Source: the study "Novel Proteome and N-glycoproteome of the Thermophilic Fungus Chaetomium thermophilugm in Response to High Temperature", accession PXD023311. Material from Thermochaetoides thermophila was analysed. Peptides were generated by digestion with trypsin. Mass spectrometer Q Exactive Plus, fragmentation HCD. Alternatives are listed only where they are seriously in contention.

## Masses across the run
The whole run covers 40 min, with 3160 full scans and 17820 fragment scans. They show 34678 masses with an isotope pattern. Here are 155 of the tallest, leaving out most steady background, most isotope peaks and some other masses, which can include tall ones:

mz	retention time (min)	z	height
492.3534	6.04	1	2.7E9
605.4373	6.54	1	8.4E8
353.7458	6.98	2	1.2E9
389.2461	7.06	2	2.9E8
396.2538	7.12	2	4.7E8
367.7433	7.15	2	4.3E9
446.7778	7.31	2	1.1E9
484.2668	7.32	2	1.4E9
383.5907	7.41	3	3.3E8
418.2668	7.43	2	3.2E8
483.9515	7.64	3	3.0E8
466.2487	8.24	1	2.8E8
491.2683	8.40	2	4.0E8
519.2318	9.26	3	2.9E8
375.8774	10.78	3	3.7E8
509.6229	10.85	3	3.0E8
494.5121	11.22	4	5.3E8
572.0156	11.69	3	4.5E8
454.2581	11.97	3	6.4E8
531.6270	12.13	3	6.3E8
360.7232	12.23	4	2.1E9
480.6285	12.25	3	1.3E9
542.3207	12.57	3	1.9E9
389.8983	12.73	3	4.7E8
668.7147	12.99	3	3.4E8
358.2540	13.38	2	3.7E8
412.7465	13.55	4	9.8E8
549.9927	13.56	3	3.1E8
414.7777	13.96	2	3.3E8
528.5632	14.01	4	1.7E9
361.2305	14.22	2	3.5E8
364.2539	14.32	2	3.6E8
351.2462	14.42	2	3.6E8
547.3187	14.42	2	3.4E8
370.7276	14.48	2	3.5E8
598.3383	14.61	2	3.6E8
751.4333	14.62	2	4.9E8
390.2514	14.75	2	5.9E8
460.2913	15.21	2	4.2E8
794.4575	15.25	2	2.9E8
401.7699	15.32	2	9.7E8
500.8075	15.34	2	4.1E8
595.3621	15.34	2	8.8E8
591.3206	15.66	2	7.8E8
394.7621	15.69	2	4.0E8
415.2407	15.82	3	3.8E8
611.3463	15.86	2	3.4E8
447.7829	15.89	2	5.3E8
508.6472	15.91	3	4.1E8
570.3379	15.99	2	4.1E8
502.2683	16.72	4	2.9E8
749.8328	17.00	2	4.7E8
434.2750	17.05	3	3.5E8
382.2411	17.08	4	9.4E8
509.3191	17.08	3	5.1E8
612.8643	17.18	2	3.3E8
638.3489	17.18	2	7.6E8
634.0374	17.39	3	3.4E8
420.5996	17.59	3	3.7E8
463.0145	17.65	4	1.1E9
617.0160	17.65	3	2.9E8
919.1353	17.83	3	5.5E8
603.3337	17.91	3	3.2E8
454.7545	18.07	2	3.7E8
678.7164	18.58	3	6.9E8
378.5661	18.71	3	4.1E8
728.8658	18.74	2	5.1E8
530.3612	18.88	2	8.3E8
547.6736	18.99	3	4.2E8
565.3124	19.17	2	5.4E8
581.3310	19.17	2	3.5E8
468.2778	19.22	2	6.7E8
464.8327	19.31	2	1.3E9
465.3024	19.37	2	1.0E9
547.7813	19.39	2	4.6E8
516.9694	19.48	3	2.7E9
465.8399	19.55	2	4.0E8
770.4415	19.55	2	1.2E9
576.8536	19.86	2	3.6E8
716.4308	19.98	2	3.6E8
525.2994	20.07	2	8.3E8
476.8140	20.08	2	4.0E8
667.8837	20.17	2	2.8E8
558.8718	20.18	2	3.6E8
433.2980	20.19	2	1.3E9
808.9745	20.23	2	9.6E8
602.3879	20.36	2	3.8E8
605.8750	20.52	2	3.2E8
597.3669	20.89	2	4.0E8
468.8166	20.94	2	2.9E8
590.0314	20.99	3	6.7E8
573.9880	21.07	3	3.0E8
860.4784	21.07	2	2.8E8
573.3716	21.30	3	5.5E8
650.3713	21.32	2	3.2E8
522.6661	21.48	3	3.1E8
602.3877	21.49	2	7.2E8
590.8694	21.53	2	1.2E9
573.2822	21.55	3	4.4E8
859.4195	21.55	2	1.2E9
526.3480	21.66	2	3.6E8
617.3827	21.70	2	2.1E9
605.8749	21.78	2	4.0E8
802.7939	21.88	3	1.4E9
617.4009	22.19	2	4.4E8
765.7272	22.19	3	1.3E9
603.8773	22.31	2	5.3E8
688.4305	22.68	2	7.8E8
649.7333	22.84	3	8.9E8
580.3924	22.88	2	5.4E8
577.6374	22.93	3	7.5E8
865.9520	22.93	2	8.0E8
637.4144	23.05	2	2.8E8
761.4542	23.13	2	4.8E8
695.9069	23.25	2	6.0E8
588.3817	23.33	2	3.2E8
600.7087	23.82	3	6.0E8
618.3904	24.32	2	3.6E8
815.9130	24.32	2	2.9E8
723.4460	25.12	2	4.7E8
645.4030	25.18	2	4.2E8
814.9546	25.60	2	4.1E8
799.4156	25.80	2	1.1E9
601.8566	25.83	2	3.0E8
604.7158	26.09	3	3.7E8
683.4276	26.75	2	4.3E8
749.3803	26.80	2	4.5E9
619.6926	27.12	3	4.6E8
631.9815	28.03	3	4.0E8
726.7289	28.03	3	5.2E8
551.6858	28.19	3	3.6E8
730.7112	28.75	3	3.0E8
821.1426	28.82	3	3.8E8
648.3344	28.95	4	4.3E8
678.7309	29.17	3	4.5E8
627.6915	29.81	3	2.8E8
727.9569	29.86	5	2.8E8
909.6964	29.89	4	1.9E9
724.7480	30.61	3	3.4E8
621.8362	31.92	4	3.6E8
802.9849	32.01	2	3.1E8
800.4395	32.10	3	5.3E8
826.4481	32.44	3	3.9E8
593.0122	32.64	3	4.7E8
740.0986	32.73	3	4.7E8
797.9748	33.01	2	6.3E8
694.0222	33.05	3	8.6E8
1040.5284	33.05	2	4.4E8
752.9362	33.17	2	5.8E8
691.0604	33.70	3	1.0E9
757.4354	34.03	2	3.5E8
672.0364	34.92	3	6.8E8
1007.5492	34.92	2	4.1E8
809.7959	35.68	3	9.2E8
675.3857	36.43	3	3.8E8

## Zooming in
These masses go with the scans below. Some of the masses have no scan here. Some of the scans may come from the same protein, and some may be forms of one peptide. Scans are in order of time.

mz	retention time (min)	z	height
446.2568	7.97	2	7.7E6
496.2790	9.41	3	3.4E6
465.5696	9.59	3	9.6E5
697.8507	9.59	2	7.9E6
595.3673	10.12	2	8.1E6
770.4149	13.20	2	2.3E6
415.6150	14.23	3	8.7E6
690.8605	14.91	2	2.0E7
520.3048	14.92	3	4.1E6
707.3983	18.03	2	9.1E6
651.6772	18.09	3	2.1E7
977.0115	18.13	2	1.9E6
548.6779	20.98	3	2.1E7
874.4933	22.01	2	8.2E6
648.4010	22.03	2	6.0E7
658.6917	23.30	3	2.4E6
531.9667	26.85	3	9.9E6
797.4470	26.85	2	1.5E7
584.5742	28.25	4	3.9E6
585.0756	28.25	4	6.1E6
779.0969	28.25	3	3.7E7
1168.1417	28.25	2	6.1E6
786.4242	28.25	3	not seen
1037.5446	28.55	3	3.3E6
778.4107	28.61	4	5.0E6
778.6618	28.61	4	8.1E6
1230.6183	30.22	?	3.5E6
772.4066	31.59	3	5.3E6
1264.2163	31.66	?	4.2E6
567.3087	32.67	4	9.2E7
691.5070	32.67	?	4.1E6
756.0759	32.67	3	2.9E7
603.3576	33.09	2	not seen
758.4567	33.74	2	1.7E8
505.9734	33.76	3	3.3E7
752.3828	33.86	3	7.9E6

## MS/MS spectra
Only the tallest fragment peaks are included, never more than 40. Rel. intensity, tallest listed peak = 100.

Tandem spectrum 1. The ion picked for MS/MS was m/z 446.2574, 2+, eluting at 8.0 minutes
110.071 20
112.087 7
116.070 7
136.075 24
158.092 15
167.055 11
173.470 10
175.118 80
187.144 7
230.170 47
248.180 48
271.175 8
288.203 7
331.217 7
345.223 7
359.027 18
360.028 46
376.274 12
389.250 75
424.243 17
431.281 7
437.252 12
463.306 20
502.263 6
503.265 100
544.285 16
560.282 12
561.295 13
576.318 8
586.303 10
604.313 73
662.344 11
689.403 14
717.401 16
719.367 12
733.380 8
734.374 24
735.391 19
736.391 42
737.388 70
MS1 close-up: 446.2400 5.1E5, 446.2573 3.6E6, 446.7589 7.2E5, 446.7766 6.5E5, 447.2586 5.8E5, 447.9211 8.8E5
Candidate sequences: no reliable match

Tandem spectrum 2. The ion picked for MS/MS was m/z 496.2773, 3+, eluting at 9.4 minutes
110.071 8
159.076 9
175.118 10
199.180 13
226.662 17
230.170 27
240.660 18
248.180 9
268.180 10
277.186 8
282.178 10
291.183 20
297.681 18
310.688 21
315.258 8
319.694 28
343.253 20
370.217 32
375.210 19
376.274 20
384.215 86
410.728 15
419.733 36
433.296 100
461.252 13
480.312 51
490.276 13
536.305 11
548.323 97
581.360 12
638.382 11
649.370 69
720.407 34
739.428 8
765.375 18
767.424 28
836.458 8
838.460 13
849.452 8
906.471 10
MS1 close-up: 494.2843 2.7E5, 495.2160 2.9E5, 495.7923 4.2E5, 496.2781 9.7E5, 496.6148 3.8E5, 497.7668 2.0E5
Candidate sequences:
  [TMT6plex]-IHTGEATDGK[TMT6plex]	99%
Source protein: ATP dependent RNA helicase (Dob1)-like protein (CTHT_0001850, G0RZ64, Chaetomium thermophilum)
Peak labels: Imm-H = 110.07, internal TG = 159.08, whole tag = 230.17, b2++ = 240.66, b3-H2O++ = 282.18, b3++ = 291.18, b4-H2O++ = 310.69, a1 = 315.26, b4++ = 319.69, b1 = 343.25, b5-H2O++ = 375.21, y1 = 376.27, b5++ = 384.22, b6-H2O++ = 410.73, b6++ = 419.73, y2 = 433.30, b7-H2O++ = 461.25, b2 = 480.31, parent-H2O+++ = 490.28, y3 = 548.32, b3 = 581.36, b4 = 638.38, y4 = 649.37, y5 = 720.41, a5 = 739.43, b5 = 767.42, b6 = 838.46, y6 = 849.45, y7 = 906.47

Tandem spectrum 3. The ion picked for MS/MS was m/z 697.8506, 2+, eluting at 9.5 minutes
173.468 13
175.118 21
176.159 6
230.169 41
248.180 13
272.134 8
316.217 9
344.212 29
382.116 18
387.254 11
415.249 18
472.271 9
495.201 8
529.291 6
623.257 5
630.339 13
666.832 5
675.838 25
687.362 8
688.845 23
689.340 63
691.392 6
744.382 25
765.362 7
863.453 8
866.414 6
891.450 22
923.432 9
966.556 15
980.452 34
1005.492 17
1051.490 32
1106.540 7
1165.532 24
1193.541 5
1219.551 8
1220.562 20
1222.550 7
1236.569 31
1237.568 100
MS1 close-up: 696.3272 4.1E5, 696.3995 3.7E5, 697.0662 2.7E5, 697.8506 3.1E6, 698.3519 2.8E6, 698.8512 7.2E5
Candidate sequences:
  [TMT6plex]-NAGGTGGFNTNR	99%
Source protein: Store-operated calcium entry-associated regulatory factor (CTHT_0025700, G0S618, Chaetomium thermophilum)
Peak labels: y1 = 175.12, whole tag = 230.17, y2-NH3 = 272.13, a1 = 316.22, b1 = 344.21, a2 = 387.25, b2 = 415.25, b3 = 472.27, b4 = 529.29, b5 = 630.34, b6 = 687.36, parent-H2O++ = 688.85, parent-NH3++ = 689.34, b7 = 744.38, y7 = 765.36, a8 = 863.45, y8 = 866.41, b8 = 891.45, y9 = 923.43, y10 = 980.45, b9 = 1005.49, y11 = 1051.49, b10 = 1106.54

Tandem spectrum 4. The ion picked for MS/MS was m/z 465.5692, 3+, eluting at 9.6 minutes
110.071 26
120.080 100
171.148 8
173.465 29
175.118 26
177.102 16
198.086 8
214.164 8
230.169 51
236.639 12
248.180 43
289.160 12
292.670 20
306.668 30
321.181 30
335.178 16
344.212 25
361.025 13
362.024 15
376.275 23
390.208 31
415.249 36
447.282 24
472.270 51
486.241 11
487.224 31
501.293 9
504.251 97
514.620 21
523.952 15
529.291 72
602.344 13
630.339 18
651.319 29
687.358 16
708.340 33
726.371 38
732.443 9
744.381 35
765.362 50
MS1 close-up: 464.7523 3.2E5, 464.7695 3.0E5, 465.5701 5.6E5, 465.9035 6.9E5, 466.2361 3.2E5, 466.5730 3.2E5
Same neutral mass as scan 3, in a different charge state and at about the same time. The peaks in common include scan 3's b2, b3, b4, b5, b6, b7, y1 and y7.
Candidate sequences:
  [TMT6plex]-NAGGTGGFNTNR	99%
Source protein: Store-operated calcium entry-associated regulatory factor (CTHT_0025700, G0S618, Chaetomium thermophilum)
Peak labels: Imm-F = 120.08, y1 = 175.12, whole tag = 230.17, y2 = 289.16, b1 = 344.21, y3 = 390.21, b2 = 415.25, b3 = 472.27, y4-H2O = 486.24, y4-NH3 = 487.22, a4 = 501.29, y4 = 504.25, b4 = 529.29, a5 = 602.34, b5 = 630.34, y5 = 651.32, b6 = 687.36, y6 = 708.34, b7-H2O = 726.37, b7 = 744.38, y7 = 765.36

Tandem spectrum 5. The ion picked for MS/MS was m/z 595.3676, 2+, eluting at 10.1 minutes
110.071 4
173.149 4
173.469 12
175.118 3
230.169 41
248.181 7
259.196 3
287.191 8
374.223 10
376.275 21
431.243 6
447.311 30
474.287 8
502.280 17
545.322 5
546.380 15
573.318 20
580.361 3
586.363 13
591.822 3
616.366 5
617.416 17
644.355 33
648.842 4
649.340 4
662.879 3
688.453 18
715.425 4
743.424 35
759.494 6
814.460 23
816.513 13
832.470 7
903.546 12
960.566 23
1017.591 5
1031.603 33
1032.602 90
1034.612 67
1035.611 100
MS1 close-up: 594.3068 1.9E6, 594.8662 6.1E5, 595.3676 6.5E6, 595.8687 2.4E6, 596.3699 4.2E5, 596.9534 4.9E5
Candidate sequences:
  [TMT6plex]-GSGAAAVAK[TMT6plex]	99%
Source protein: ER membrane protein SH3 (CTHT_0067020, G0SGN8, Chaetomium thermophilum)
Peak labels: whole tag = 230.17, a1 = 259.20, b1 = 287.19, b2 = 374.22, y1 = 376.28, b3 = 431.24, y2 = 447.31, a4 = 474.29, b4 = 502.28, a5 = 545.32, y3 = 546.38, b5 = 573.32, parent-H2O++ = 586.36, y4 = 617.42, b6 = 644.36, y5 = 688.45, a7 = 715.43, b7 = 743.42, y6 = 759.49, b8 = 814.46, y7 = 816.51, y8 = 903.55

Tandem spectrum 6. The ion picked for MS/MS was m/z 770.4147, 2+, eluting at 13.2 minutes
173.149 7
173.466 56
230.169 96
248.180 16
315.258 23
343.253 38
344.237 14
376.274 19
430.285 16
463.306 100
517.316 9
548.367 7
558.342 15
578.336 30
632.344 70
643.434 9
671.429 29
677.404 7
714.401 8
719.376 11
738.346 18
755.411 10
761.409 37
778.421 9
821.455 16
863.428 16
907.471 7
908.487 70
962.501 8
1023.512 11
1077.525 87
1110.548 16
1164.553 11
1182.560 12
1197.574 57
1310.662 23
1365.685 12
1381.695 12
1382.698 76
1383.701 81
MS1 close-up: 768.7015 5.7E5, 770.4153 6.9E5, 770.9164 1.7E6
Candidate sequences:
  [TMT6plex]-LSSDSGSVDSK[TMT6plex]	99%
Source protein: ATP dependent RNA helicase (Dob1)-like protein (CTHT_0001850, G0RZ64, Chaetomium thermophilum)
Peak labels: whole tag = 230.17, a1 = 315.26, b1 = 343.25, y1 = 376.27, b2 = 430.29, y2 = 463.31, b3 = 517.32, y3 = 578.34, b4 = 632.34, y4 = 677.40, b5 = 719.38, parent-H2O++ = 761.41, y6 = 821.46, b7 = 863.43, y7 = 908.49, b8 = 962.50, y8 = 1023.51, b9 = 1077.53, y9 = 1110.55, b10 = 1164.55, y10 = 1197.57

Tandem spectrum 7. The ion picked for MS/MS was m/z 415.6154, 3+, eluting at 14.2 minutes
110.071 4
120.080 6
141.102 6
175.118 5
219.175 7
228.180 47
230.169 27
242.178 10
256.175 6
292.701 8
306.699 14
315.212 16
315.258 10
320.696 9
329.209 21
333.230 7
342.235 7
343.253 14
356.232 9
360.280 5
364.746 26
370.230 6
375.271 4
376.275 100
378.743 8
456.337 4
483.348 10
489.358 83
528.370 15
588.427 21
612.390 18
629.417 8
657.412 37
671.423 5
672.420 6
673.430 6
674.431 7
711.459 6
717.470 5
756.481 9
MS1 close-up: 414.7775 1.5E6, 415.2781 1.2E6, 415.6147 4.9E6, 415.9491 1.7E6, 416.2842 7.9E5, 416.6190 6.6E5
Candidate sequences:
  [TMT6plex]-LINSVIK[TMT6plex]	80%
Source protein: Zn(2)-C6 fungal-type domain-containing protein (CTHT_0052680, G0SDR1, Chaetomium thermophilum), if the peptide is right
Peak labels: whole tag = 230.17, a1 = 315.26, b1 = 343.25, y1 = 376.28, b2 = 456.34, y2 = 489.36, y3 = 588.43, a4 = 629.42, b4 = 657.41, b5 = 756.48

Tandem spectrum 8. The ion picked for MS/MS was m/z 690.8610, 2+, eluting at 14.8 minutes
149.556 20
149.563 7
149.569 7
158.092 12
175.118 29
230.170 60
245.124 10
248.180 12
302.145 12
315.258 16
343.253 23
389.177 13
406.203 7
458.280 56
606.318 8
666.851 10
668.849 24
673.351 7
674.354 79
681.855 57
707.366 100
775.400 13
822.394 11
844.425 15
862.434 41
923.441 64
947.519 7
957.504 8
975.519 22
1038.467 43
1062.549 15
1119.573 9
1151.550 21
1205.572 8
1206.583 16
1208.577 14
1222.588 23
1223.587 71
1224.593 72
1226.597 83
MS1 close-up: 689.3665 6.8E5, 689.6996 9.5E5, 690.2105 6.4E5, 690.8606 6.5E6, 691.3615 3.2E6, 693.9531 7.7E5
Candidate sequences:
  [TMT6plex]-LDTDTSLSGSR	99%
Source protein: HTH CENPB-type domain-containing protein (CTHT_0036780, G0S7L7, Chaetomium thermophilum)
Peak labels: y1-NH3 = 158.09, y1 = 175.12, whole tag = 230.17, y2-NH3 = 245.12, y3-NH3 = 302.15, a1 = 315.26, b1 = 343.25, y4-NH3 = 389.18, y4 = 406.20, b2 = 458.28, y6 = 606.32, b4 = 674.35, parent-H2O++ = 681.86, y7 = 707.37, b5 = 775.40, y8 = 822.39, b6-H2O = 844.43, b6 = 862.43, y9 = 923.44, a7 = 947.52, b7-H2O = 957.50, b7 = 975.52, y10 = 1038.47, b8 = 1062.55, b9 = 1119.57

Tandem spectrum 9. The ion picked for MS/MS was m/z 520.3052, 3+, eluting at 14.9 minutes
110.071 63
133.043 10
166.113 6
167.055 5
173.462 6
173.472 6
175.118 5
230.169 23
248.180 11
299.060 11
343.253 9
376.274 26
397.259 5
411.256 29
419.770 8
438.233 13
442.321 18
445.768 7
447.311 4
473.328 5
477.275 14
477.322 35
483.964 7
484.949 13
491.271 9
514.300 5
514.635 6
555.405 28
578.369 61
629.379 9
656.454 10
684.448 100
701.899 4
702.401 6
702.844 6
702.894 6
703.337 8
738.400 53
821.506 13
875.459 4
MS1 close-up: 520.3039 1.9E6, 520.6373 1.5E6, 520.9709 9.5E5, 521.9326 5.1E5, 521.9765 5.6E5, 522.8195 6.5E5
Candidate sequences:
  [TMT6plex]-IVLEHC[Carbamidomethyl]TTK[TMT6plex]	99%
Source protein: dihydroorotase (CTHT_0063400, G0SED9, Chaetomium thermophilum)
Peak labels: Imm-H = 110.07, Imm-C(cam) = 133.04, whole tag = 230.17, b1 = 343.25, y1 = 376.27, b5++ = 411.26, y5++ = 438.23, b2 = 442.32, y2 = 477.32, b6++ = 491.27, parent-H2O+++ = 514.30, parent-H2O+++ isotope = 514.64, b3 = 555.41, y3 = 578.37, a4 = 656.45, b4 = 684.45, y4 = 738.40, b5 = 821.51, y5 = 875.46

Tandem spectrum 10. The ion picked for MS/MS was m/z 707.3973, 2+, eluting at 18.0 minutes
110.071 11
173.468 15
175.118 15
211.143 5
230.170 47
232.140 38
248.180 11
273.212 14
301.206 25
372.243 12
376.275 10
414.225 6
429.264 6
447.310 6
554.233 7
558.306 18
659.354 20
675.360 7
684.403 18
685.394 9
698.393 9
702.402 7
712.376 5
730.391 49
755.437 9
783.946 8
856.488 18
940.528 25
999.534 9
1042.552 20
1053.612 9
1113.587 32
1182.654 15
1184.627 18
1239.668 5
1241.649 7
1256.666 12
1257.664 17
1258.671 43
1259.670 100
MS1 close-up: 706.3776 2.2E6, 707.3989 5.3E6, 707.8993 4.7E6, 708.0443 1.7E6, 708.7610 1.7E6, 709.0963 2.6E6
Candidate sequences:
  [TMT6plex]-AAGETAPLLEGR	99%
Source protein: Uncharacterized protein (CTHT_0022310, G0S426, Chaetomium thermophilum)
Peak labels: y1 = 175.12, internal PL = 211.14, whole tag = 230.17, y2 = 232.14, a1 = 273.21, b1 = 301.21, b2 = 372.24, b3 = 429.26, b4 = 558.31, b5 = 659.35, y6 = 684.40, parent-H2O++ = 698.39, b6-H2O = 712.38, b6 = 730.39, y7 = 755.44, y8 = 856.49, b8 = 940.53, y10 = 1042.55, b9 = 1053.61, y11 = 1113.59, b10 = 1182.65, b11 = 1239.67

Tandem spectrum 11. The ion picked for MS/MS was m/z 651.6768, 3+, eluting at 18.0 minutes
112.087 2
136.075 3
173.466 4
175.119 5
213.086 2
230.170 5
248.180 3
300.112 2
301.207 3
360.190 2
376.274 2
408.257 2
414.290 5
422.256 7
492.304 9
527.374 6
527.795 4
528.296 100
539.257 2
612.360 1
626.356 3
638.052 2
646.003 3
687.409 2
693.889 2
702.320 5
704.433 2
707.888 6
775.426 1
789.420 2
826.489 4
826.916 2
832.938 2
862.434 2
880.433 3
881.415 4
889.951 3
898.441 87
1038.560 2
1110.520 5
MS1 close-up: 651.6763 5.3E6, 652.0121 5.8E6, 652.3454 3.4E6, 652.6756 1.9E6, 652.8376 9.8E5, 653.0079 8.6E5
Candidate sequences:
  [TMT6plex]-AILC[Carbamidomethyl]RPDPVYYSNR	99%
Source protein: Mitochondrial import receptor subunit-like protein (CTHT_0062880, G0SE88, Chaetomium thermophilum)
Peak labels: Imm-R-NH3 = 112.09, Imm-Y = 136.08, y1 = 175.12, internal PD = 213.09, whole tag = 230.17, b1 = 301.21, internal PVY = 360.19, b2 = 414.29, b5++ = 422.26, b3 = 527.37, b7++ = 528.30, y4 = 539.26, b9++ = 626.36, parent-NH3+++ = 646.00, b4 = 687.41, y5 = 702.32, b10++ = 707.89, b11++ = 789.42, y13++ = 826.92, b12++ = 832.94, y7-H2O = 880.43, y7-NH3 = 881.42, b13++ = 889.95, y7 = 898.44, b7-NH3 = 1038.56, y9 = 1110.52

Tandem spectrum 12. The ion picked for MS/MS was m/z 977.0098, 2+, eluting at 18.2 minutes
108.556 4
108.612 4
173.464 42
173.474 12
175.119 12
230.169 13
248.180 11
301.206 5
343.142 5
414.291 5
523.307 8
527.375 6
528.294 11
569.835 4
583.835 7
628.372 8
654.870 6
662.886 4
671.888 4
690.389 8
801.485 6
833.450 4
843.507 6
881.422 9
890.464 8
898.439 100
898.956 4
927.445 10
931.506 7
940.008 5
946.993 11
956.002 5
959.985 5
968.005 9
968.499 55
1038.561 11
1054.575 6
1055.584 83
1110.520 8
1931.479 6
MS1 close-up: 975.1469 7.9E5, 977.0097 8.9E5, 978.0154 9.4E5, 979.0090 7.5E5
Same neutral mass as scan 11, in a different charge state and at about the same time. Recurring here: scan 11's b1, b2, b3, b7++, y1, y7 and y9.
Candidate sequences:
  [TMT6plex]-AILC[Carbamidomethyl]RPDPVYYSNR	90%
Source protein: Mitochondrial import receptor subunit-like protein (CTHT_0062880, G0SE88, Chaetomium thermophilum)
Peak labels: y1 = 175.12, whole tag = 230.17, b1 = 301.21, b2 = 414.29, b3 = 527.38, b7++ = 528.29, b5 = 843.51, y7-NH3 = 881.42, y7 = 898.44, parent-H2O++ = 968.01, parent-NH3++ = 968.50, b7-NH3 = 1038.56, b7 = 1055.58, y9 = 1110.52

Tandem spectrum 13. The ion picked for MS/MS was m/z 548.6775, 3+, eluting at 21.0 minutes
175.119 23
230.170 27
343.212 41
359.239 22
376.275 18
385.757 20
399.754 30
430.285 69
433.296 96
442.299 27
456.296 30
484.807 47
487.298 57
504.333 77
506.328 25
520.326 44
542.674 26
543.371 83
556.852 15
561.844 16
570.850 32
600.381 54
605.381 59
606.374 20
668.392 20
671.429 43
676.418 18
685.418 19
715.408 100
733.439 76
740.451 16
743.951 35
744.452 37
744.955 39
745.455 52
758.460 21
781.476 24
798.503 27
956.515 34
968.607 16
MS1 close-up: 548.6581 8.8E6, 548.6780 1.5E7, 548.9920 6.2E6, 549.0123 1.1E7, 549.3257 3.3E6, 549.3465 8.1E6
Candidate sequences:
  [TMT6plex]-RLGELIGATAGK[TMT6plex]	99%
Source protein: argininosuccinate lyase (CTHT_0047460, G0S9W9, Chaetomium thermophilum)
Peak labels: whole tag = 230.17, b4++ = 343.21, y1 = 376.28, b5++ = 399.75, y2 = 433.30, b6++ = 456.30, b7++ = 484.81, y3 = 504.33, b8++ = 520.33, parent-H2O+++ = 542.67, b9-H2O++ = 561.84, b9++ = 570.85, y4 = 605.38, b10++ = 606.37, b4-NH3 = 668.39, y5 = 676.42, b4 = 685.42, y6 = 733.44, b5-NH3 = 781.48, b5 = 798.50, b7 = 968.61

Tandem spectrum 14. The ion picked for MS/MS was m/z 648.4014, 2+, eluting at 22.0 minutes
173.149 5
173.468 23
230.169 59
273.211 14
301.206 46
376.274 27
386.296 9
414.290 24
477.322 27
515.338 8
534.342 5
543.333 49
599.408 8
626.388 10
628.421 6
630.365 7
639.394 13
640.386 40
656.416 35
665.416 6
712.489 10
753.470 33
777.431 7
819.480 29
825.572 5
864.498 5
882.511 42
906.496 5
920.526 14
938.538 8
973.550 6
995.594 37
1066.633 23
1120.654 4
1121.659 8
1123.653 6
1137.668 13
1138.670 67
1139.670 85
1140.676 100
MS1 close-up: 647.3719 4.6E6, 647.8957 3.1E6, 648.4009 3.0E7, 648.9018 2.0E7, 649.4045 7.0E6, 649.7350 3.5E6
Candidate sequences:
  [TMT6plex]-AIELYTK[TMT6plex]	99%
Source protein: Mitochondrial import receptor subunit-like protein (CTHT_0062880, G0SE88, Chaetomium thermophilum)
Peak labels: whole tag = 230.17, a1 = 273.21, b1 = 301.21, y1 = 376.27, a2 = 386.30, b2 = 414.29, y2 = 477.32, a3 = 515.34, b3 = 543.33, a4 = 628.42, parent-H2O++ = 639.39, y3 = 640.39, b4 = 656.42, y4 = 753.47, b5 = 819.48, y5-H2O = 864.50, y5 = 882.51, b6 = 920.53, y6 = 995.59

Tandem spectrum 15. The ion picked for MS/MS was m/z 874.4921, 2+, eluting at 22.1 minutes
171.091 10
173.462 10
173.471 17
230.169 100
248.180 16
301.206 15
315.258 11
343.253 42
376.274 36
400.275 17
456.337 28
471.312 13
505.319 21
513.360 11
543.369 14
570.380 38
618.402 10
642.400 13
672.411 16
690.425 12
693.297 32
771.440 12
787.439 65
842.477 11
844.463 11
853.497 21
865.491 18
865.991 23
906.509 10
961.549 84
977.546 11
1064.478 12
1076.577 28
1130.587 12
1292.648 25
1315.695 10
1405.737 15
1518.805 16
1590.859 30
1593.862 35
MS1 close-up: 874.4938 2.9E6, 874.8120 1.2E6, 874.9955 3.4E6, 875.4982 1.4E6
Candidate sequences:
  [TMT6plex]-LLSEN[Deamidated]GSAQLEK[TMT6plex]	99%
Source protein: Chitobiosyldiphosphodolichol beta-mannosyltransferase (CTHT_0035300, G0S6R2, Chaetomium thermophilum)
Peak labels: whole tag = 230.17, a1 = 315.26, b1 = 343.25, y1 = 376.27, b2 = 456.34, y2 = 505.32, b3 = 543.37, y3 = 618.40, b4 = 672.41, b5 = 787.44, b6 = 844.46, parent-H2O++ = 865.49, parent-H2O++ isotope = 865.99, y7 = 961.55, y8 = 1076.58, b9 = 1130.59, y10 = 1292.65, y11 = 1405.74

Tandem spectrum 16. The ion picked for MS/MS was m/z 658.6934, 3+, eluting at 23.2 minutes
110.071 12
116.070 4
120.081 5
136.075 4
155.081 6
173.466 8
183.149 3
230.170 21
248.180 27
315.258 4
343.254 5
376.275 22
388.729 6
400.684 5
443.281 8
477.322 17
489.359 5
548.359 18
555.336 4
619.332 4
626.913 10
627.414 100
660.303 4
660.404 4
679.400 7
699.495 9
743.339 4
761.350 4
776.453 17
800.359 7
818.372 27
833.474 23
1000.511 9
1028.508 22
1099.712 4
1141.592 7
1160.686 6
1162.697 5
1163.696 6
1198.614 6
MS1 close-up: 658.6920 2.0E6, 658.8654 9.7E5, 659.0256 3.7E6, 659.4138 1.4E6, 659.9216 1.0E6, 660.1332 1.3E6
Candidate sequences:
  [TMT6plex]-DGEETGPLIGPMATK[TMT6plex]	99%
Source protein: Putative UPF0673 membrane protein (CTHT_0029170, G0S829, Chaetomium thermophilum)
Peak labels: internal GP = 155.08, whole tag = 230.17, y1 = 376.28, y5++ = 388.73, y2 = 477.32, y3 = 548.36, b4 = 660.30, y4 = 679.40, b5-H2O = 743.34, b5 = 761.35, y5 = 776.45, b6-H2O = 800.36, b6 = 818.37, y6 = 833.47, a8 = 1000.51, b8 = 1028.51, b9 = 1141.59, b10 = 1198.61

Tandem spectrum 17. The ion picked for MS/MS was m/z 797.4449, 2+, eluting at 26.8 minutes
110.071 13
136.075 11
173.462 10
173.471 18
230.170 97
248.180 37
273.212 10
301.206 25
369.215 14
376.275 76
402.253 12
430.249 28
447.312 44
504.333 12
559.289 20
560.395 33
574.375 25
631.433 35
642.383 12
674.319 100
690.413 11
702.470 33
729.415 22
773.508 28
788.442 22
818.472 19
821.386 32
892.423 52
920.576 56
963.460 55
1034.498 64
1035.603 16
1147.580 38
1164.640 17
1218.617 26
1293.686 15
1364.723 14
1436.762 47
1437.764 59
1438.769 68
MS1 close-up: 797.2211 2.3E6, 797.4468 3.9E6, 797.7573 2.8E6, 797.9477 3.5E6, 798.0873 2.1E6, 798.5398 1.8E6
Candidate sequences:
  [TMT6plex]-AEEDFAAALAK[TMT6plex]	99%
Source protein: Mitochondrial import receptor subunit-like protein (CTHT_0062880, G0SE88, Chaetomium thermophilum)
Peak labels: whole tag = 230.17, a1 = 273.21, b1 = 301.21, y1 = 376.28, a2 = 402.25, b2 = 430.25, y2 = 447.31, b3 = 559.29, y3 = 560.40, y4 = 631.43, b4 = 674.32, y5 = 702.47, y6 = 773.51, parent-H2O++ = 788.44, b5 = 821.39, b6 = 892.42, y7 = 920.58, b7 = 963.46, b8 = 1034.50, y8 = 1035.60, b9 = 1147.58, y9 = 1164.64, b10 = 1218.62, y10 = 1293.69

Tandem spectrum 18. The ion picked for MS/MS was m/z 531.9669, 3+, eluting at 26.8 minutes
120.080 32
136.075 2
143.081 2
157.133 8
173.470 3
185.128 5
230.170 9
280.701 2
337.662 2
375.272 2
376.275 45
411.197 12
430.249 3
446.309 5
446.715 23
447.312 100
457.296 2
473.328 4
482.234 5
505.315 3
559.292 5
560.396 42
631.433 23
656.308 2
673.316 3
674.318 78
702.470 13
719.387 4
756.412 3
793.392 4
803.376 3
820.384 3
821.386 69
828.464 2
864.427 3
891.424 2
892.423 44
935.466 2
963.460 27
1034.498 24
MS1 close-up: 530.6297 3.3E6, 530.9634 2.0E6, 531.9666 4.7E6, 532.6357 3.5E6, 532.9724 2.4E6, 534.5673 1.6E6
The same neutral mass as scan 17, in a different charge state and at about the same time. Shared peaks include that scan's b6, b7, b8, y1, y2, y3, y4 and y5.
Candidate sequences:
  [TMT6plex]-AEEDFAAALAK[TMT6plex]	99%
Source protein: Mitochondrial import receptor subunit-like protein (CTHT_0062880, G0SE88, Chaetomium thermophilum)
Peak labels: Imm-F = 120.08, internal AA = 143.08, internal AL-CO = 157.13, internal AL = 185.13, whole tag = 230.17, y3++ = 280.70, y1 = 376.28, b2 = 430.25, y2 = 447.31, b3 = 559.29, y3 = 560.40, y4 = 631.43, b4-H2O = 656.31, b4 = 674.32, y5 = 702.47, a5 = 793.39, b5-H2O = 803.38, b5 = 821.39, a6 = 864.43, b6 = 892.42, a7 = 935.47, b7 = 963.46, b8 = 1034.50

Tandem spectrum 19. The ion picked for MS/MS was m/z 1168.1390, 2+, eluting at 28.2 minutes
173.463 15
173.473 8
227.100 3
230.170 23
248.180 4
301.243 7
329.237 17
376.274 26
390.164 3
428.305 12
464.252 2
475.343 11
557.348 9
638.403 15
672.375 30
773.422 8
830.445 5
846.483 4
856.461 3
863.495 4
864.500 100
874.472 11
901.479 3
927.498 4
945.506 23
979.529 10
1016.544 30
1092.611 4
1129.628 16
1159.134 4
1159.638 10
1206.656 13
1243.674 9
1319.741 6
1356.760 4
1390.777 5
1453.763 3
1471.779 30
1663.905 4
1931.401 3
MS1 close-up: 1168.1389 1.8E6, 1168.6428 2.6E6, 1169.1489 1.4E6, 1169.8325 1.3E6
Candidate sequences:
  [TMT6plex]-VVEDTTAAINLDPEYVK[TMT6plex]	99%
Source protein: Mitochondrial import receptor subunit-like protein (CTHT_0062880, G0SE88, Chaetomium thermophilum)
Peak labels: internal PE = 227.10, whole tag = 230.17, a1 = 301.24, b1 = 329.24, y1 = 376.27, internal PEY = 390.16, b2 = 428.31, y2 = 475.34, b3 = 557.35, y3 = 638.40, b4 = 672.38, b5 = 773.42, y5-H2O = 846.48, b6-H2O = 856.46, y5 = 864.50, b6 = 874.47, b7-H2O = 927.50, b7 = 945.51, y6 = 979.53, b8 = 1016.54, y7 = 1092.61, b9 = 1129.63, parent-H2O++ = 1159.13, parent-H2O++ isotope = 1159.64, y8 = 1206.66, b10 = 1243.67, y9 = 1319.74, b11 = 1356.76, y10 = 1390.78, b12-H2O = 1453.76, b12 = 1471.78, y13 = 1663.91

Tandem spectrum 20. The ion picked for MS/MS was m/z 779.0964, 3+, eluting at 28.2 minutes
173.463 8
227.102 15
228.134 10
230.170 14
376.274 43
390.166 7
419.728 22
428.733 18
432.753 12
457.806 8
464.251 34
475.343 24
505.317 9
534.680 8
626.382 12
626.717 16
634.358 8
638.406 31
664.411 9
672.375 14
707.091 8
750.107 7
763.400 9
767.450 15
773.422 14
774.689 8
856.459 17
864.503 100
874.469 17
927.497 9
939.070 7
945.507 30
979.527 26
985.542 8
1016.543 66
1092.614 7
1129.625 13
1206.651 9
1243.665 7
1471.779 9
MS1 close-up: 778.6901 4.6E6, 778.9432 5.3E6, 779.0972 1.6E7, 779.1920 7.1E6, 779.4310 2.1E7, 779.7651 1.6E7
Same neutral mass as scan 19, in a different charge state and at about the same time. Recurring here: that scan's b12, y1, y2, y3, y5, y6, y7 and y8.
Candidate sequences:
  [TMT6plex]-VVEDTTAAINLDPEYVK[TMT6plex]	99%
Source protein: Mitochondrial import receptor subunit-like protein (CTHT_0062880, G0SE88, Chaetomium thermophilum)
Peak labels: internal PE = 227.10, internal IN = 228.13, whole tag = 230.17, y1 = 376.27, internal PEY = 390.17, y5++ = 432.75, y2 = 475.34, y3 = 638.41, b4 = 672.38, y4 = 767.45, b5 = 773.42, b6-H2O = 856.46, y5 = 864.50, b6 = 874.47, b7-H2O = 927.50, b7 = 945.51, y6 = 979.53, b8 = 1016.54, y7 = 1092.61, b9 = 1129.63, y8 = 1206.65, b10 = 1243.67, b12 = 1471.78

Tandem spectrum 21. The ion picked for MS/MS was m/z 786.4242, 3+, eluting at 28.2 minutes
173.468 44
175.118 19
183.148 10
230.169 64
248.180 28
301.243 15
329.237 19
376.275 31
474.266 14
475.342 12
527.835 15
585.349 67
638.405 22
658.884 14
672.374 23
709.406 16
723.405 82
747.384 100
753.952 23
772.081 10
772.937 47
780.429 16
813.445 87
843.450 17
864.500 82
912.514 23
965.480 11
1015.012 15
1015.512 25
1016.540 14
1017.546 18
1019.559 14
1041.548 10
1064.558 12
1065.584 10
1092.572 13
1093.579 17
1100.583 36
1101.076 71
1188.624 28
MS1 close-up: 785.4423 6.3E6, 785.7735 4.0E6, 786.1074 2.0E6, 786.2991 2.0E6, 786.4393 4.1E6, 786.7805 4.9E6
Against scan 20, the neutral mass is about 21.98 Da heavier. Shared peaks include scan 20's b4, b8, y1, y2, y3 and y5.
Candidate sequences:
  [TMT6plex]-VVEDTTAAINLDPEYVK[TMT6plex] with a sodium ion in place of a proton (+21.982 Da); the site is not settled	90%
Source protein: Mitochondrial import receptor subunit-like protein (CTHT_0062880, G0SE88, Chaetomium thermophilum)
Peak labels: whole tag = 230.17, a1 = 301.24, b1 = 329.24, y1 = 376.28, y2 = 475.34, y3 = 638.41, b4 = 672.37, y13++ = 843.45, y5 = 864.50, y15++ = 965.48, y16++ = 1015.01, y16++ isotope = 1015.51, b8 = 1016.54

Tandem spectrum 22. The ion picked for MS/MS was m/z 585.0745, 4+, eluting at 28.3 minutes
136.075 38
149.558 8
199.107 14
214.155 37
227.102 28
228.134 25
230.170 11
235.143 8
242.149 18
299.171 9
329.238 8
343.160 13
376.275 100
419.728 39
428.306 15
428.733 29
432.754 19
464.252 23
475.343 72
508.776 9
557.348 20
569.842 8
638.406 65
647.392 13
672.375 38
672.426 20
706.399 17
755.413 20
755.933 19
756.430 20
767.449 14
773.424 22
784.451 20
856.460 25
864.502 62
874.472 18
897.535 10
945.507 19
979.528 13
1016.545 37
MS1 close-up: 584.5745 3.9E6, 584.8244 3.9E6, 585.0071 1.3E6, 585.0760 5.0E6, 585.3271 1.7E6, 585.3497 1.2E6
Candidate sequences:
  [TMT6plex]-VVEDTTAAINLDPEYVK[TMT6plex] isolated at M+2	95%
Source protein: Mitochondrial import receptor subunit-like protein (CTHT_0062880, G0SE88, Chaetomium thermophilum)
Peak labels: Imm-Y = 136.08, internal PE-CO = 199.11, internal PE = 227.10, internal IN = 228.13, whole tag = 230.17, internal AIN = 299.17, b1 = 329.24, internal NLD = 343.16, y1 = 376.28, b2 = 428.31, y5++ = 432.75, y2 = 475.34, b3 = 557.35, y3 = 638.41, b4 = 672.38, b5-H2O = 755.41, y4 = 767.45, b5 = 773.42, b6-H2O = 856.46, y5 = 864.50, b6 = 874.47, b7 = 945.51, y6 = 979.53, b8 = 1016.55

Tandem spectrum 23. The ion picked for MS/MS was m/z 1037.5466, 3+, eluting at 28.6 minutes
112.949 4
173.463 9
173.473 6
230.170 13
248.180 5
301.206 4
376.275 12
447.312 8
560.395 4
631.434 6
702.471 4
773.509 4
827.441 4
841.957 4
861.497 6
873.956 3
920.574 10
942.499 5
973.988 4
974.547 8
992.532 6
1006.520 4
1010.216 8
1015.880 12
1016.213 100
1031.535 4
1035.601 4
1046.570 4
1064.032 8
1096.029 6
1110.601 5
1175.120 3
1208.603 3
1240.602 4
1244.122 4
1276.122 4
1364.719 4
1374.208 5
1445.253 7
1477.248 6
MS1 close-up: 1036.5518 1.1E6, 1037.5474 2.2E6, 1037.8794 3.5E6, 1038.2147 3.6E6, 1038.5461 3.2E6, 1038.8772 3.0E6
Against scan 18, the neutral mass is about 1516.74 Da heavier. Recurring here: that scan's y1, y2, y3, y4 and y5.
Candidate sequences:
  [TMT6plex]-ASM[Oxidation]NLEQGSPEK[TMT6plex]AEEDFAAALAK[TMT6plex]	99%
Source protein: Mitochondrial import receptor subunit-like protein (CTHT_0062880, G0SE88, Chaetomium thermophilum)
Peak labels: whole tag = 230.17, b1 = 301.21, y1 = 376.28, y2 = 447.31, y3 = 560.40, y4 = 631.43, y5 = 702.47, y6 = 773.51, b6-CH4SO = 827.44, y12++ = 861.50, b12++ = 873.96, y7 = 920.57, b14++ = 973.99, y14++ = 974.55, parent-CH4SO+++ = 1016.21, parent-H2O+++ = 1031.54, y8 = 1035.60, y16++ = 1046.57, b16++ = 1096.03, y17++ = 1110.60, y18++ = 1175.12, b19++ = 1240.60, b20++ = 1276.12, y11 = 1364.72

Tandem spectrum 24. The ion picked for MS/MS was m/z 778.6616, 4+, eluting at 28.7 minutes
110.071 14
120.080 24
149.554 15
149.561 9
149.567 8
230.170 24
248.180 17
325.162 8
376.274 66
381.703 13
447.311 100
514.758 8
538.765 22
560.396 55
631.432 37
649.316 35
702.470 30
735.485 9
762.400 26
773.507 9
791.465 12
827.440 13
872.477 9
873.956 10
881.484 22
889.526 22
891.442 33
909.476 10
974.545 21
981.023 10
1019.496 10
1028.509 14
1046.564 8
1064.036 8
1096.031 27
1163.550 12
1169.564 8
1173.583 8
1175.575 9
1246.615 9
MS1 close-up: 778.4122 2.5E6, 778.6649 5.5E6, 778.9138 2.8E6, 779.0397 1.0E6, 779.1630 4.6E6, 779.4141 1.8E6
Candidate sequences:
  [TMT6plex]-ASM[Oxidation]NLEQGSPEK[TMT6plex]AEEDFAAALAK[TMT6plex] isolated at M+1	99%
Source protein: Mitochondrial import receptor subunit-like protein (CTHT_0062880, G0SE88, Chaetomium thermophilum)
Peak labels: Imm-F = 120.08, whole tag = 230.17, y1 = 376.27, y2 = 447.31, y3 = 560.40, y4 = 631.43, b4 = 649.32, y5 = 702.47, b5 = 762.40, y6 = 773.51, b6-CH4SO = 827.44, b12++ = 873.96, b6 = 891.44, b13++ = 909.48, y14++ = 974.55, b7 = 1019.50, y16++ = 1046.56, b16++ = 1096.03, b9 = 1163.55, b17++ = 1169.56

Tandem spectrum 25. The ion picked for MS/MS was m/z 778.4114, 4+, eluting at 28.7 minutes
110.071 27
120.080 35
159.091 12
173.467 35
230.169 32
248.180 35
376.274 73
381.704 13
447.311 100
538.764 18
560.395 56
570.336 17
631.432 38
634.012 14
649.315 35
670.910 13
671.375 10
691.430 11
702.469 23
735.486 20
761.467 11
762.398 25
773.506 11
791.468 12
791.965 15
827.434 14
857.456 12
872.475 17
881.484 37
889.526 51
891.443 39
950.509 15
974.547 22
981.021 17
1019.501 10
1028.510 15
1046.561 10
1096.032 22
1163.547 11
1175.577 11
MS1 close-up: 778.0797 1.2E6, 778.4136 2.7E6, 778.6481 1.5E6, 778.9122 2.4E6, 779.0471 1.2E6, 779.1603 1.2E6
The same neutral mass as scan 23, in a different charge state and at about the same time. The peaks in common include that scan's y1, y2, y3, y4, y5, y6, y14++ and y16++.
Candidate sequences:
  [TMT6plex]-ASM[Oxidation]NLEQGSPEK[TMT6plex]AEEDFAAALAK[TMT6plex]	99%
Source protein: Mitochondrial import receptor subunit-like protein (CTHT_0062880, G0SE88, Chaetomium thermophilum)
Peak labels: Imm-F = 120.08, whole tag = 230.17, y1 = 376.27, y2 = 447.31, y3 = 560.40, y4 = 631.43, b4 = 649.32, y5 = 702.47, b5 = 762.40, y6 = 773.51, b6 = 891.44, y14++ = 974.55, b7 = 1019.50, y16++ = 1046.56, b16++ = 1096.03, b9 = 1163.55

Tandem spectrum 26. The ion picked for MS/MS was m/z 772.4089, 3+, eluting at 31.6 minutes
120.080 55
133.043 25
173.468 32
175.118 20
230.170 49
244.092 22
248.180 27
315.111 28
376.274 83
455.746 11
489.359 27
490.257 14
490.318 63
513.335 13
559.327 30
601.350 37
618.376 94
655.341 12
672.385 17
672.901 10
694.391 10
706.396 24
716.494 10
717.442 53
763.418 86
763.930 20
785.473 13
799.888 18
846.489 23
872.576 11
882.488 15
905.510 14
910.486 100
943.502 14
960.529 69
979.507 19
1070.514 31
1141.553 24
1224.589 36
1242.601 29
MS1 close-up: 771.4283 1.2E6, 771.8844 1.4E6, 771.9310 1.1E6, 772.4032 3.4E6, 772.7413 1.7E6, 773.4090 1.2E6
Candidate sequences:
  [TMT6plex]-LTDFGFC[Carbamidomethyl]ATINEVQNK[TMT6plex]	99%
Source protein: non-specific serine/threonine protein kinase (CTHT_0044110, G0S907, Chaetomium thermophilum)
Peak labels: Imm-F = 120.08, Imm-C(cam) = 133.04, whole tag = 230.17, internal NE = 244.09, y1 = 376.27, y2 = 490.32, b3 = 559.33, y3-NH3 = 601.35, y3 = 618.38, b4 = 706.40, y4 = 717.44, b5 = 763.42, y5 = 846.49, a6 = 882.49, b6 = 910.49, y6-NH3 = 943.50, y6 = 960.53, b7 = 1070.51, b8 = 1141.55, b9-H2O = 1224.59, b9 = 1242.60

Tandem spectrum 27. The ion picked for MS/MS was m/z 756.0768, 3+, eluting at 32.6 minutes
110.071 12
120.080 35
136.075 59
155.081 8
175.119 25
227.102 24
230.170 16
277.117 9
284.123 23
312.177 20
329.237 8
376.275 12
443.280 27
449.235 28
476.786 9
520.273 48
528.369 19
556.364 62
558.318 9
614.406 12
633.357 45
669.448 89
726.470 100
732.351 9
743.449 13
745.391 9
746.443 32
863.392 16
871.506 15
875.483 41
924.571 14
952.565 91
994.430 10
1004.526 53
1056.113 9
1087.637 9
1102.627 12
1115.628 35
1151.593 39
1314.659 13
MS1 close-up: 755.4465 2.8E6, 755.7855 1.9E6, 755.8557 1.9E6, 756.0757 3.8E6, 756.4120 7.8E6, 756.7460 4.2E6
Candidate sequences:
  [TMT6plex]-VNILGPEYFEELLAHHR	99%
Source protein: Acetolactate synthase small subunit-like protein (CTHT_0008710, G0S046, Chaetomium thermophilum)
Peak labels: Imm-H = 110.07, Imm-F = 120.08, Imm-Y = 136.08, internal GP = 155.08, y1 = 175.12, internal PE = 227.10, whole tag = 230.17, internal FE = 277.12, internal GPE = 284.12, y2 = 312.18, b1 = 329.24, b2 = 443.28, y3 = 449.24, y4 = 520.27, a3 = 528.37, b3 = 556.36, y5 = 633.36, b4 = 669.45, b5 = 726.47, y6 = 746.44, y7 = 875.48, a7 = 924.57, b7 = 952.57, y8 = 1004.53, a8 = 1087.64, b8 = 1115.63, y9 = 1151.59, y10 = 1314.66

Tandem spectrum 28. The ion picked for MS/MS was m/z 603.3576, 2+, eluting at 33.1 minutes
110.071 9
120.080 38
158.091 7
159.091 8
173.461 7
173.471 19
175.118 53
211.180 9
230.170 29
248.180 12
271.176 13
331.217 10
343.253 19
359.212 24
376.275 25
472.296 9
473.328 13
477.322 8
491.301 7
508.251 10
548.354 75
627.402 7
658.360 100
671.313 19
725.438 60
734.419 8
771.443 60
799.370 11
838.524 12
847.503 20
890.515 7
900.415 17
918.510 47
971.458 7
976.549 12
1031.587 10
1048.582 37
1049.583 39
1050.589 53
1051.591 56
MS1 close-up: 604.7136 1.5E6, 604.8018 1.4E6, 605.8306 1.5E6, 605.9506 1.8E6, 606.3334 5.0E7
Candidate sequences:
  [TMT6plex]-ELADLFLR	99%
Source protein: Uncharacterized protein (CTHT_0067380, G0SGS4, Chaetomium thermophilum)
Peak labels: Imm-F = 120.08, y1-NH3 = 158.09, y1 = 175.12, whole tag = 230.17, y2-NH3 = 271.18, a1 = 331.22, b1 = 359.21, b2 = 472.30, y4 = 548.35, b4 = 658.36, y6 = 734.42, b5 = 771.44, y7 = 847.50, a6 = 890.52, b6 = 918.51, b7 = 1031.59

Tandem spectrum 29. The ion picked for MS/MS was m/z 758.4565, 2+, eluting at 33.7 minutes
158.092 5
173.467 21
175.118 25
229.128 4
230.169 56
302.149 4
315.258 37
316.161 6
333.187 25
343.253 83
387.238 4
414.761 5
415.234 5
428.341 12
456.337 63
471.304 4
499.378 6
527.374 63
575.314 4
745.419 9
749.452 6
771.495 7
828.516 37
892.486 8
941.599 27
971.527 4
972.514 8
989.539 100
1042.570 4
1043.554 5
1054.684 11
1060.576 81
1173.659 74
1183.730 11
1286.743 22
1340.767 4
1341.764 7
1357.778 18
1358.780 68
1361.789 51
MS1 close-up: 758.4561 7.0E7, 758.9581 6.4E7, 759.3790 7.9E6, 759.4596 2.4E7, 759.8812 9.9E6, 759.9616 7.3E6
Candidate sequences:
  [TMT6plex]-LIAPFGILESAR	99%
Source protein: Acetolactate synthase small subunit-like protein (CTHT_0008710, G0S046, Chaetomium thermophilum)
Peak labels: y1-NH3 = 158.09, y1 = 175.12, y2-NH3 = 229.13, whole tag = 230.17, internal PFG = 302.15, a1 = 315.26, y3-NH3 = 316.16, y3 = 333.19, b1 = 343.25, internal PFGI = 415.23, a2 = 428.34, b2 = 456.34, a3 = 499.38, b3 = 527.37, y5 = 575.31, y7 = 745.42, parent-H2O++ = 749.45, b5 = 771.50, b6 = 828.52, y8 = 892.49, b7 = 941.60, y9-H2O = 971.53, y9-NH3 = 972.51, y9 = 989.54, y10-H2O = 1042.57, y10-NH3 = 1043.55, b8 = 1054.68, y10 = 1060.58, y11 = 1173.66, b9 = 1183.73

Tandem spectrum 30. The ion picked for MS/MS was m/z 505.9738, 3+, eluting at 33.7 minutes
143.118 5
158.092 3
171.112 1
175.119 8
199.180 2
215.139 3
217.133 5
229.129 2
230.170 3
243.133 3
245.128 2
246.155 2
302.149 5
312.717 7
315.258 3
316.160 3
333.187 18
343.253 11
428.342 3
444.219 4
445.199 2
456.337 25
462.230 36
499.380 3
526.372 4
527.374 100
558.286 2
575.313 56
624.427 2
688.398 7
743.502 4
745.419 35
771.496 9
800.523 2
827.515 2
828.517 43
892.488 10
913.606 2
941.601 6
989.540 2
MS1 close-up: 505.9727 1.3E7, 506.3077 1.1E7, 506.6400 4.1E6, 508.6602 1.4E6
Same neutral mass as scan 29, in a different charge state and at about the same time. Shared peaks include that scan's b6, b7, y1, y3, y5, y7, y8 and y9.
Candidate sequences:
  [TMT6plex]-LIAPFGILESAR	99%
Source protein: Acetolactate synthase small subunit-like protein (CTHT_0008710, G0S046, Chaetomium thermophilum)
Peak labels: internal GI-CO = 143.12, y1-NH3 = 158.09, internal GI = 171.11, y1 = 175.12, internal LE-CO = 215.14, internal PF-CO = 217.13, y2-NH3 = 229.13, whole tag = 230.17, internal LE = 243.13, internal PF = 245.13, y2 = 246.16, internal PFG = 302.15, a1 = 315.26, y3-NH3 = 316.16, y3 = 333.19, b1 = 343.25, a2 = 428.34, y4-H2O = 444.22, y4-NH3 = 445.20, b2 = 456.34, y4 = 462.23, a3 = 499.38, b3 = 527.37, y5-NH3 = 558.29, y5 = 575.31, b4 = 624.43, y6 = 688.40, a5 = 743.50, y7 = 745.42, b5 = 771.50, a6 = 800.52, b6 = 828.52, y8 = 892.49, a7 = 913.61, b7 = 941.60, y9 = 989.54

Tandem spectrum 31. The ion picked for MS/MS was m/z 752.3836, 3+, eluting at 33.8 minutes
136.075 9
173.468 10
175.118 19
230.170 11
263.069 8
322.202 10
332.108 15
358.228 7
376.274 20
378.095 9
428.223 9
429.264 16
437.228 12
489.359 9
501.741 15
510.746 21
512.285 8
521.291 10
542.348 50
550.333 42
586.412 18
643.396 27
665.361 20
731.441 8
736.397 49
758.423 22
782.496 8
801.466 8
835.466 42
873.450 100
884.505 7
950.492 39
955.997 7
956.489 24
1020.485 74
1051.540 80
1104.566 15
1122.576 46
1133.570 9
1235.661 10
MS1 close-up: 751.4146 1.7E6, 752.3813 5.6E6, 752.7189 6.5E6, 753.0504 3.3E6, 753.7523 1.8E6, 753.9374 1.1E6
Candidate sequences: not identified

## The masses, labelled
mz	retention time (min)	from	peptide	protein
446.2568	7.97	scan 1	unknown	-
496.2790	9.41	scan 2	[TMT6plex]-IHTGEATDGK[TMT6plex]	ATP dependent RNA helicase (Dob1)-like protein (G0RZ64)
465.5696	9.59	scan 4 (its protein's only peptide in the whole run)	[TMT6plex]-NAGGTGGFNTNR	Store-operated calcium entry-associated regulatory factor (G0S618) (rests on one peptide)
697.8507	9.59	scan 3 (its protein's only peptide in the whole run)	[TMT6plex]-NAGGTGGFNTNR	Store-operated calcium entry-associated regulatory factor (G0S618) (rests on one peptide)
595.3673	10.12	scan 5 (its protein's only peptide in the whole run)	[TMT6plex]-GSGAAAVAK[TMT6plex]	ER membrane protein SH3 (G0SGN8) (rests on one peptide)
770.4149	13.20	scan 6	[TMT6plex]-LSSDSGSVDSK[TMT6plex]	ATP dependent RNA helicase (Dob1)-like protein (G0RZ64)
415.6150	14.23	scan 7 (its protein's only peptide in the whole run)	[TMT6plex]-LINSVIK[TMT6plex] (uncertain)	Zn(2)-C6 fungal-type domain-containing protein (G0SDR1), if the peptide is right (rests on one peptide)
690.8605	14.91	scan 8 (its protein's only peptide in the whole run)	[TMT6plex]-LDTDTSLSGSR	HTH CENPB-type domain-containing protein (G0S7L7) (rests on one peptide)
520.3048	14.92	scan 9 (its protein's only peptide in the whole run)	[TMT6plex]-IVLEHC[Carbamidomethyl]TTK[TMT6plex]	dihydroorotase (G0SED9) (rests on one peptide)
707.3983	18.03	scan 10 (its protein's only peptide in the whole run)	[TMT6plex]-AAGETAPLLEGR	Uncharacterized protein (G0S426) (rests on one peptide)
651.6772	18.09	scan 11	[TMT6plex]-AILC[Carbamidomethyl]RPDPVYYSNR	Mitochondrial import receptor subunit-like protein (G0SE88)
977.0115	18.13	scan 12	[TMT6plex]-AILC[Carbamidomethyl]RPDPVYYSNR	Mitochondrial import receptor subunit-like protein (G0SE88)
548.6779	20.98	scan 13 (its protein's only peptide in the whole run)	[TMT6plex]-RLGELIGATAGK[TMT6plex]	argininosuccinate lyase (G0S9W9) (rests on one peptide)
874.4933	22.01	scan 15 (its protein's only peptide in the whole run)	[TMT6plex]-LLSEN[Deamidated]GSAQLEK[TMT6plex]	Chitobiosyldiphosphodolichol beta-mannosyltransferase (G0S6R2) (rests on one peptide)
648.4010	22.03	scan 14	[TMT6plex]-AIELYTK[TMT6plex]	Mitochondrial import receptor subunit-like protein (G0SE88)
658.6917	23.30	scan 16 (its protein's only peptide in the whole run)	[TMT6plex]-DGEETGPLIGPMATK[TMT6plex]	Putative UPF0673 membrane protein (G0S829) (rests on one peptide)
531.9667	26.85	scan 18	[TMT6plex]-AEEDFAAALAK[TMT6plex]	Mitochondrial import receptor subunit-like protein (G0SE88)
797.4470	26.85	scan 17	[TMT6plex]-AEEDFAAALAK[TMT6plex]	Mitochondrial import receptor subunit-like protein (G0SE88)
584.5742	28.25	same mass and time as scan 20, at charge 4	[TMT6plex]-VVEDTTAAINLDPEYVK[TMT6plex]	Mitochondrial import receptor subunit-like protein (G0SE88)
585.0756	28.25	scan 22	[TMT6plex]-VVEDTTAAINLDPEYVK[TMT6plex] isolated at M+2	Mitochondrial import receptor subunit-like protein (G0SE88)
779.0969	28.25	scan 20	[TMT6plex]-VVEDTTAAINLDPEYVK[TMT6plex]	Mitochondrial import receptor subunit-like protein (G0SE88)
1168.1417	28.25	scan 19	[TMT6plex]-VVEDTTAAINLDPEYVK[TMT6plex]	Mitochondrial import receptor subunit-like protein (G0SE88)
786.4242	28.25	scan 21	[TMT6plex]-VVEDTTAAINLDPEYVK[TMT6plex] with a sodium ion in place of a proton (+21.982 Da) (unlocalised)	Mitochondrial import receptor subunit-like protein (G0SE88)
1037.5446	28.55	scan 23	[TMT6plex]-ASM[Oxidation]NLEQGSPEK[TMT6plex]AEEDFAAALAK[TMT6plex]	Mitochondrial import receptor subunit-like protein (G0SE88)
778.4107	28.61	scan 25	[TMT6plex]-ASM[Oxidation]NLEQGSPEK[TMT6plex]AEEDFAAALAK[TMT6plex]	Mitochondrial import receptor subunit-like protein (G0SE88)
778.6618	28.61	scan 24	[TMT6plex]-ASM[Oxidation]NLEQGSPEK[TMT6plex]AEEDFAAALAK[TMT6plex] isolated at M+1	Mitochondrial import receptor subunit-like protein (G0SE88)
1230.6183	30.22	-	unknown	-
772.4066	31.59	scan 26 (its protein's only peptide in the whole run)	[TMT6plex]-LTDFGFC[Carbamidomethyl]ATINEVQNK[TMT6plex]	non-specific serine/threonine protein kinase (G0S907) (rests on one peptide)
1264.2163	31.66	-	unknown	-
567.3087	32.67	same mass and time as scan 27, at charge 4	[TMT6plex]-VNILGPEYFEELLAHHR	Acetolactate synthase small subunit-like protein (G0S046)
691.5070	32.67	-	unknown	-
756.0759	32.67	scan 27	[TMT6plex]-VNILGPEYFEELLAHHR	Acetolactate synthase small subunit-like protein (G0S046)
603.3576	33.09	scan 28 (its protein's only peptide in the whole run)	[TMT6plex]-ELADLFLR	Uncharacterized protein (G0SGS4) (rests on one peptide)
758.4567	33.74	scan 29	[TMT6plex]-LIAPFGILESAR	Acetolactate synthase small subunit-like protein (G0S046)
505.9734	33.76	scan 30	[TMT6plex]-LIAPFGILESAR	Acetolactate synthase small subunit-like protein (G0S046)
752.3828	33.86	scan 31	unknown	-

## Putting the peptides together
- Scans 2 and 6: 2 peptides of ATP dependent RNA helicase (Dob1)-like protein (CTHT_0001850, G0RZ64, Chaetomium thermophilum). These scans cover residues 397-406 and 741-751 of its 1097 residues.
- Scans 11, 12, 14, 17, 18, 19, 20, 21, 22, 23, 24 and 25: 5 peptides of Mitochondrial import receptor subunit-like protein (CTHT_0062880, G0SE88, Chaetomium thermophilum). These scans cover residues 150-170, 183-199 and 376-398 of its 617 residues.
- Scans 27, 29 and 30: 2 peptides of Acetolactate synthase small subunit-like protein (CTHT_0008710, G0S046, Chaetomium thermophilum). These scans cover residues 176-192 and 279-290 of its 325 residues.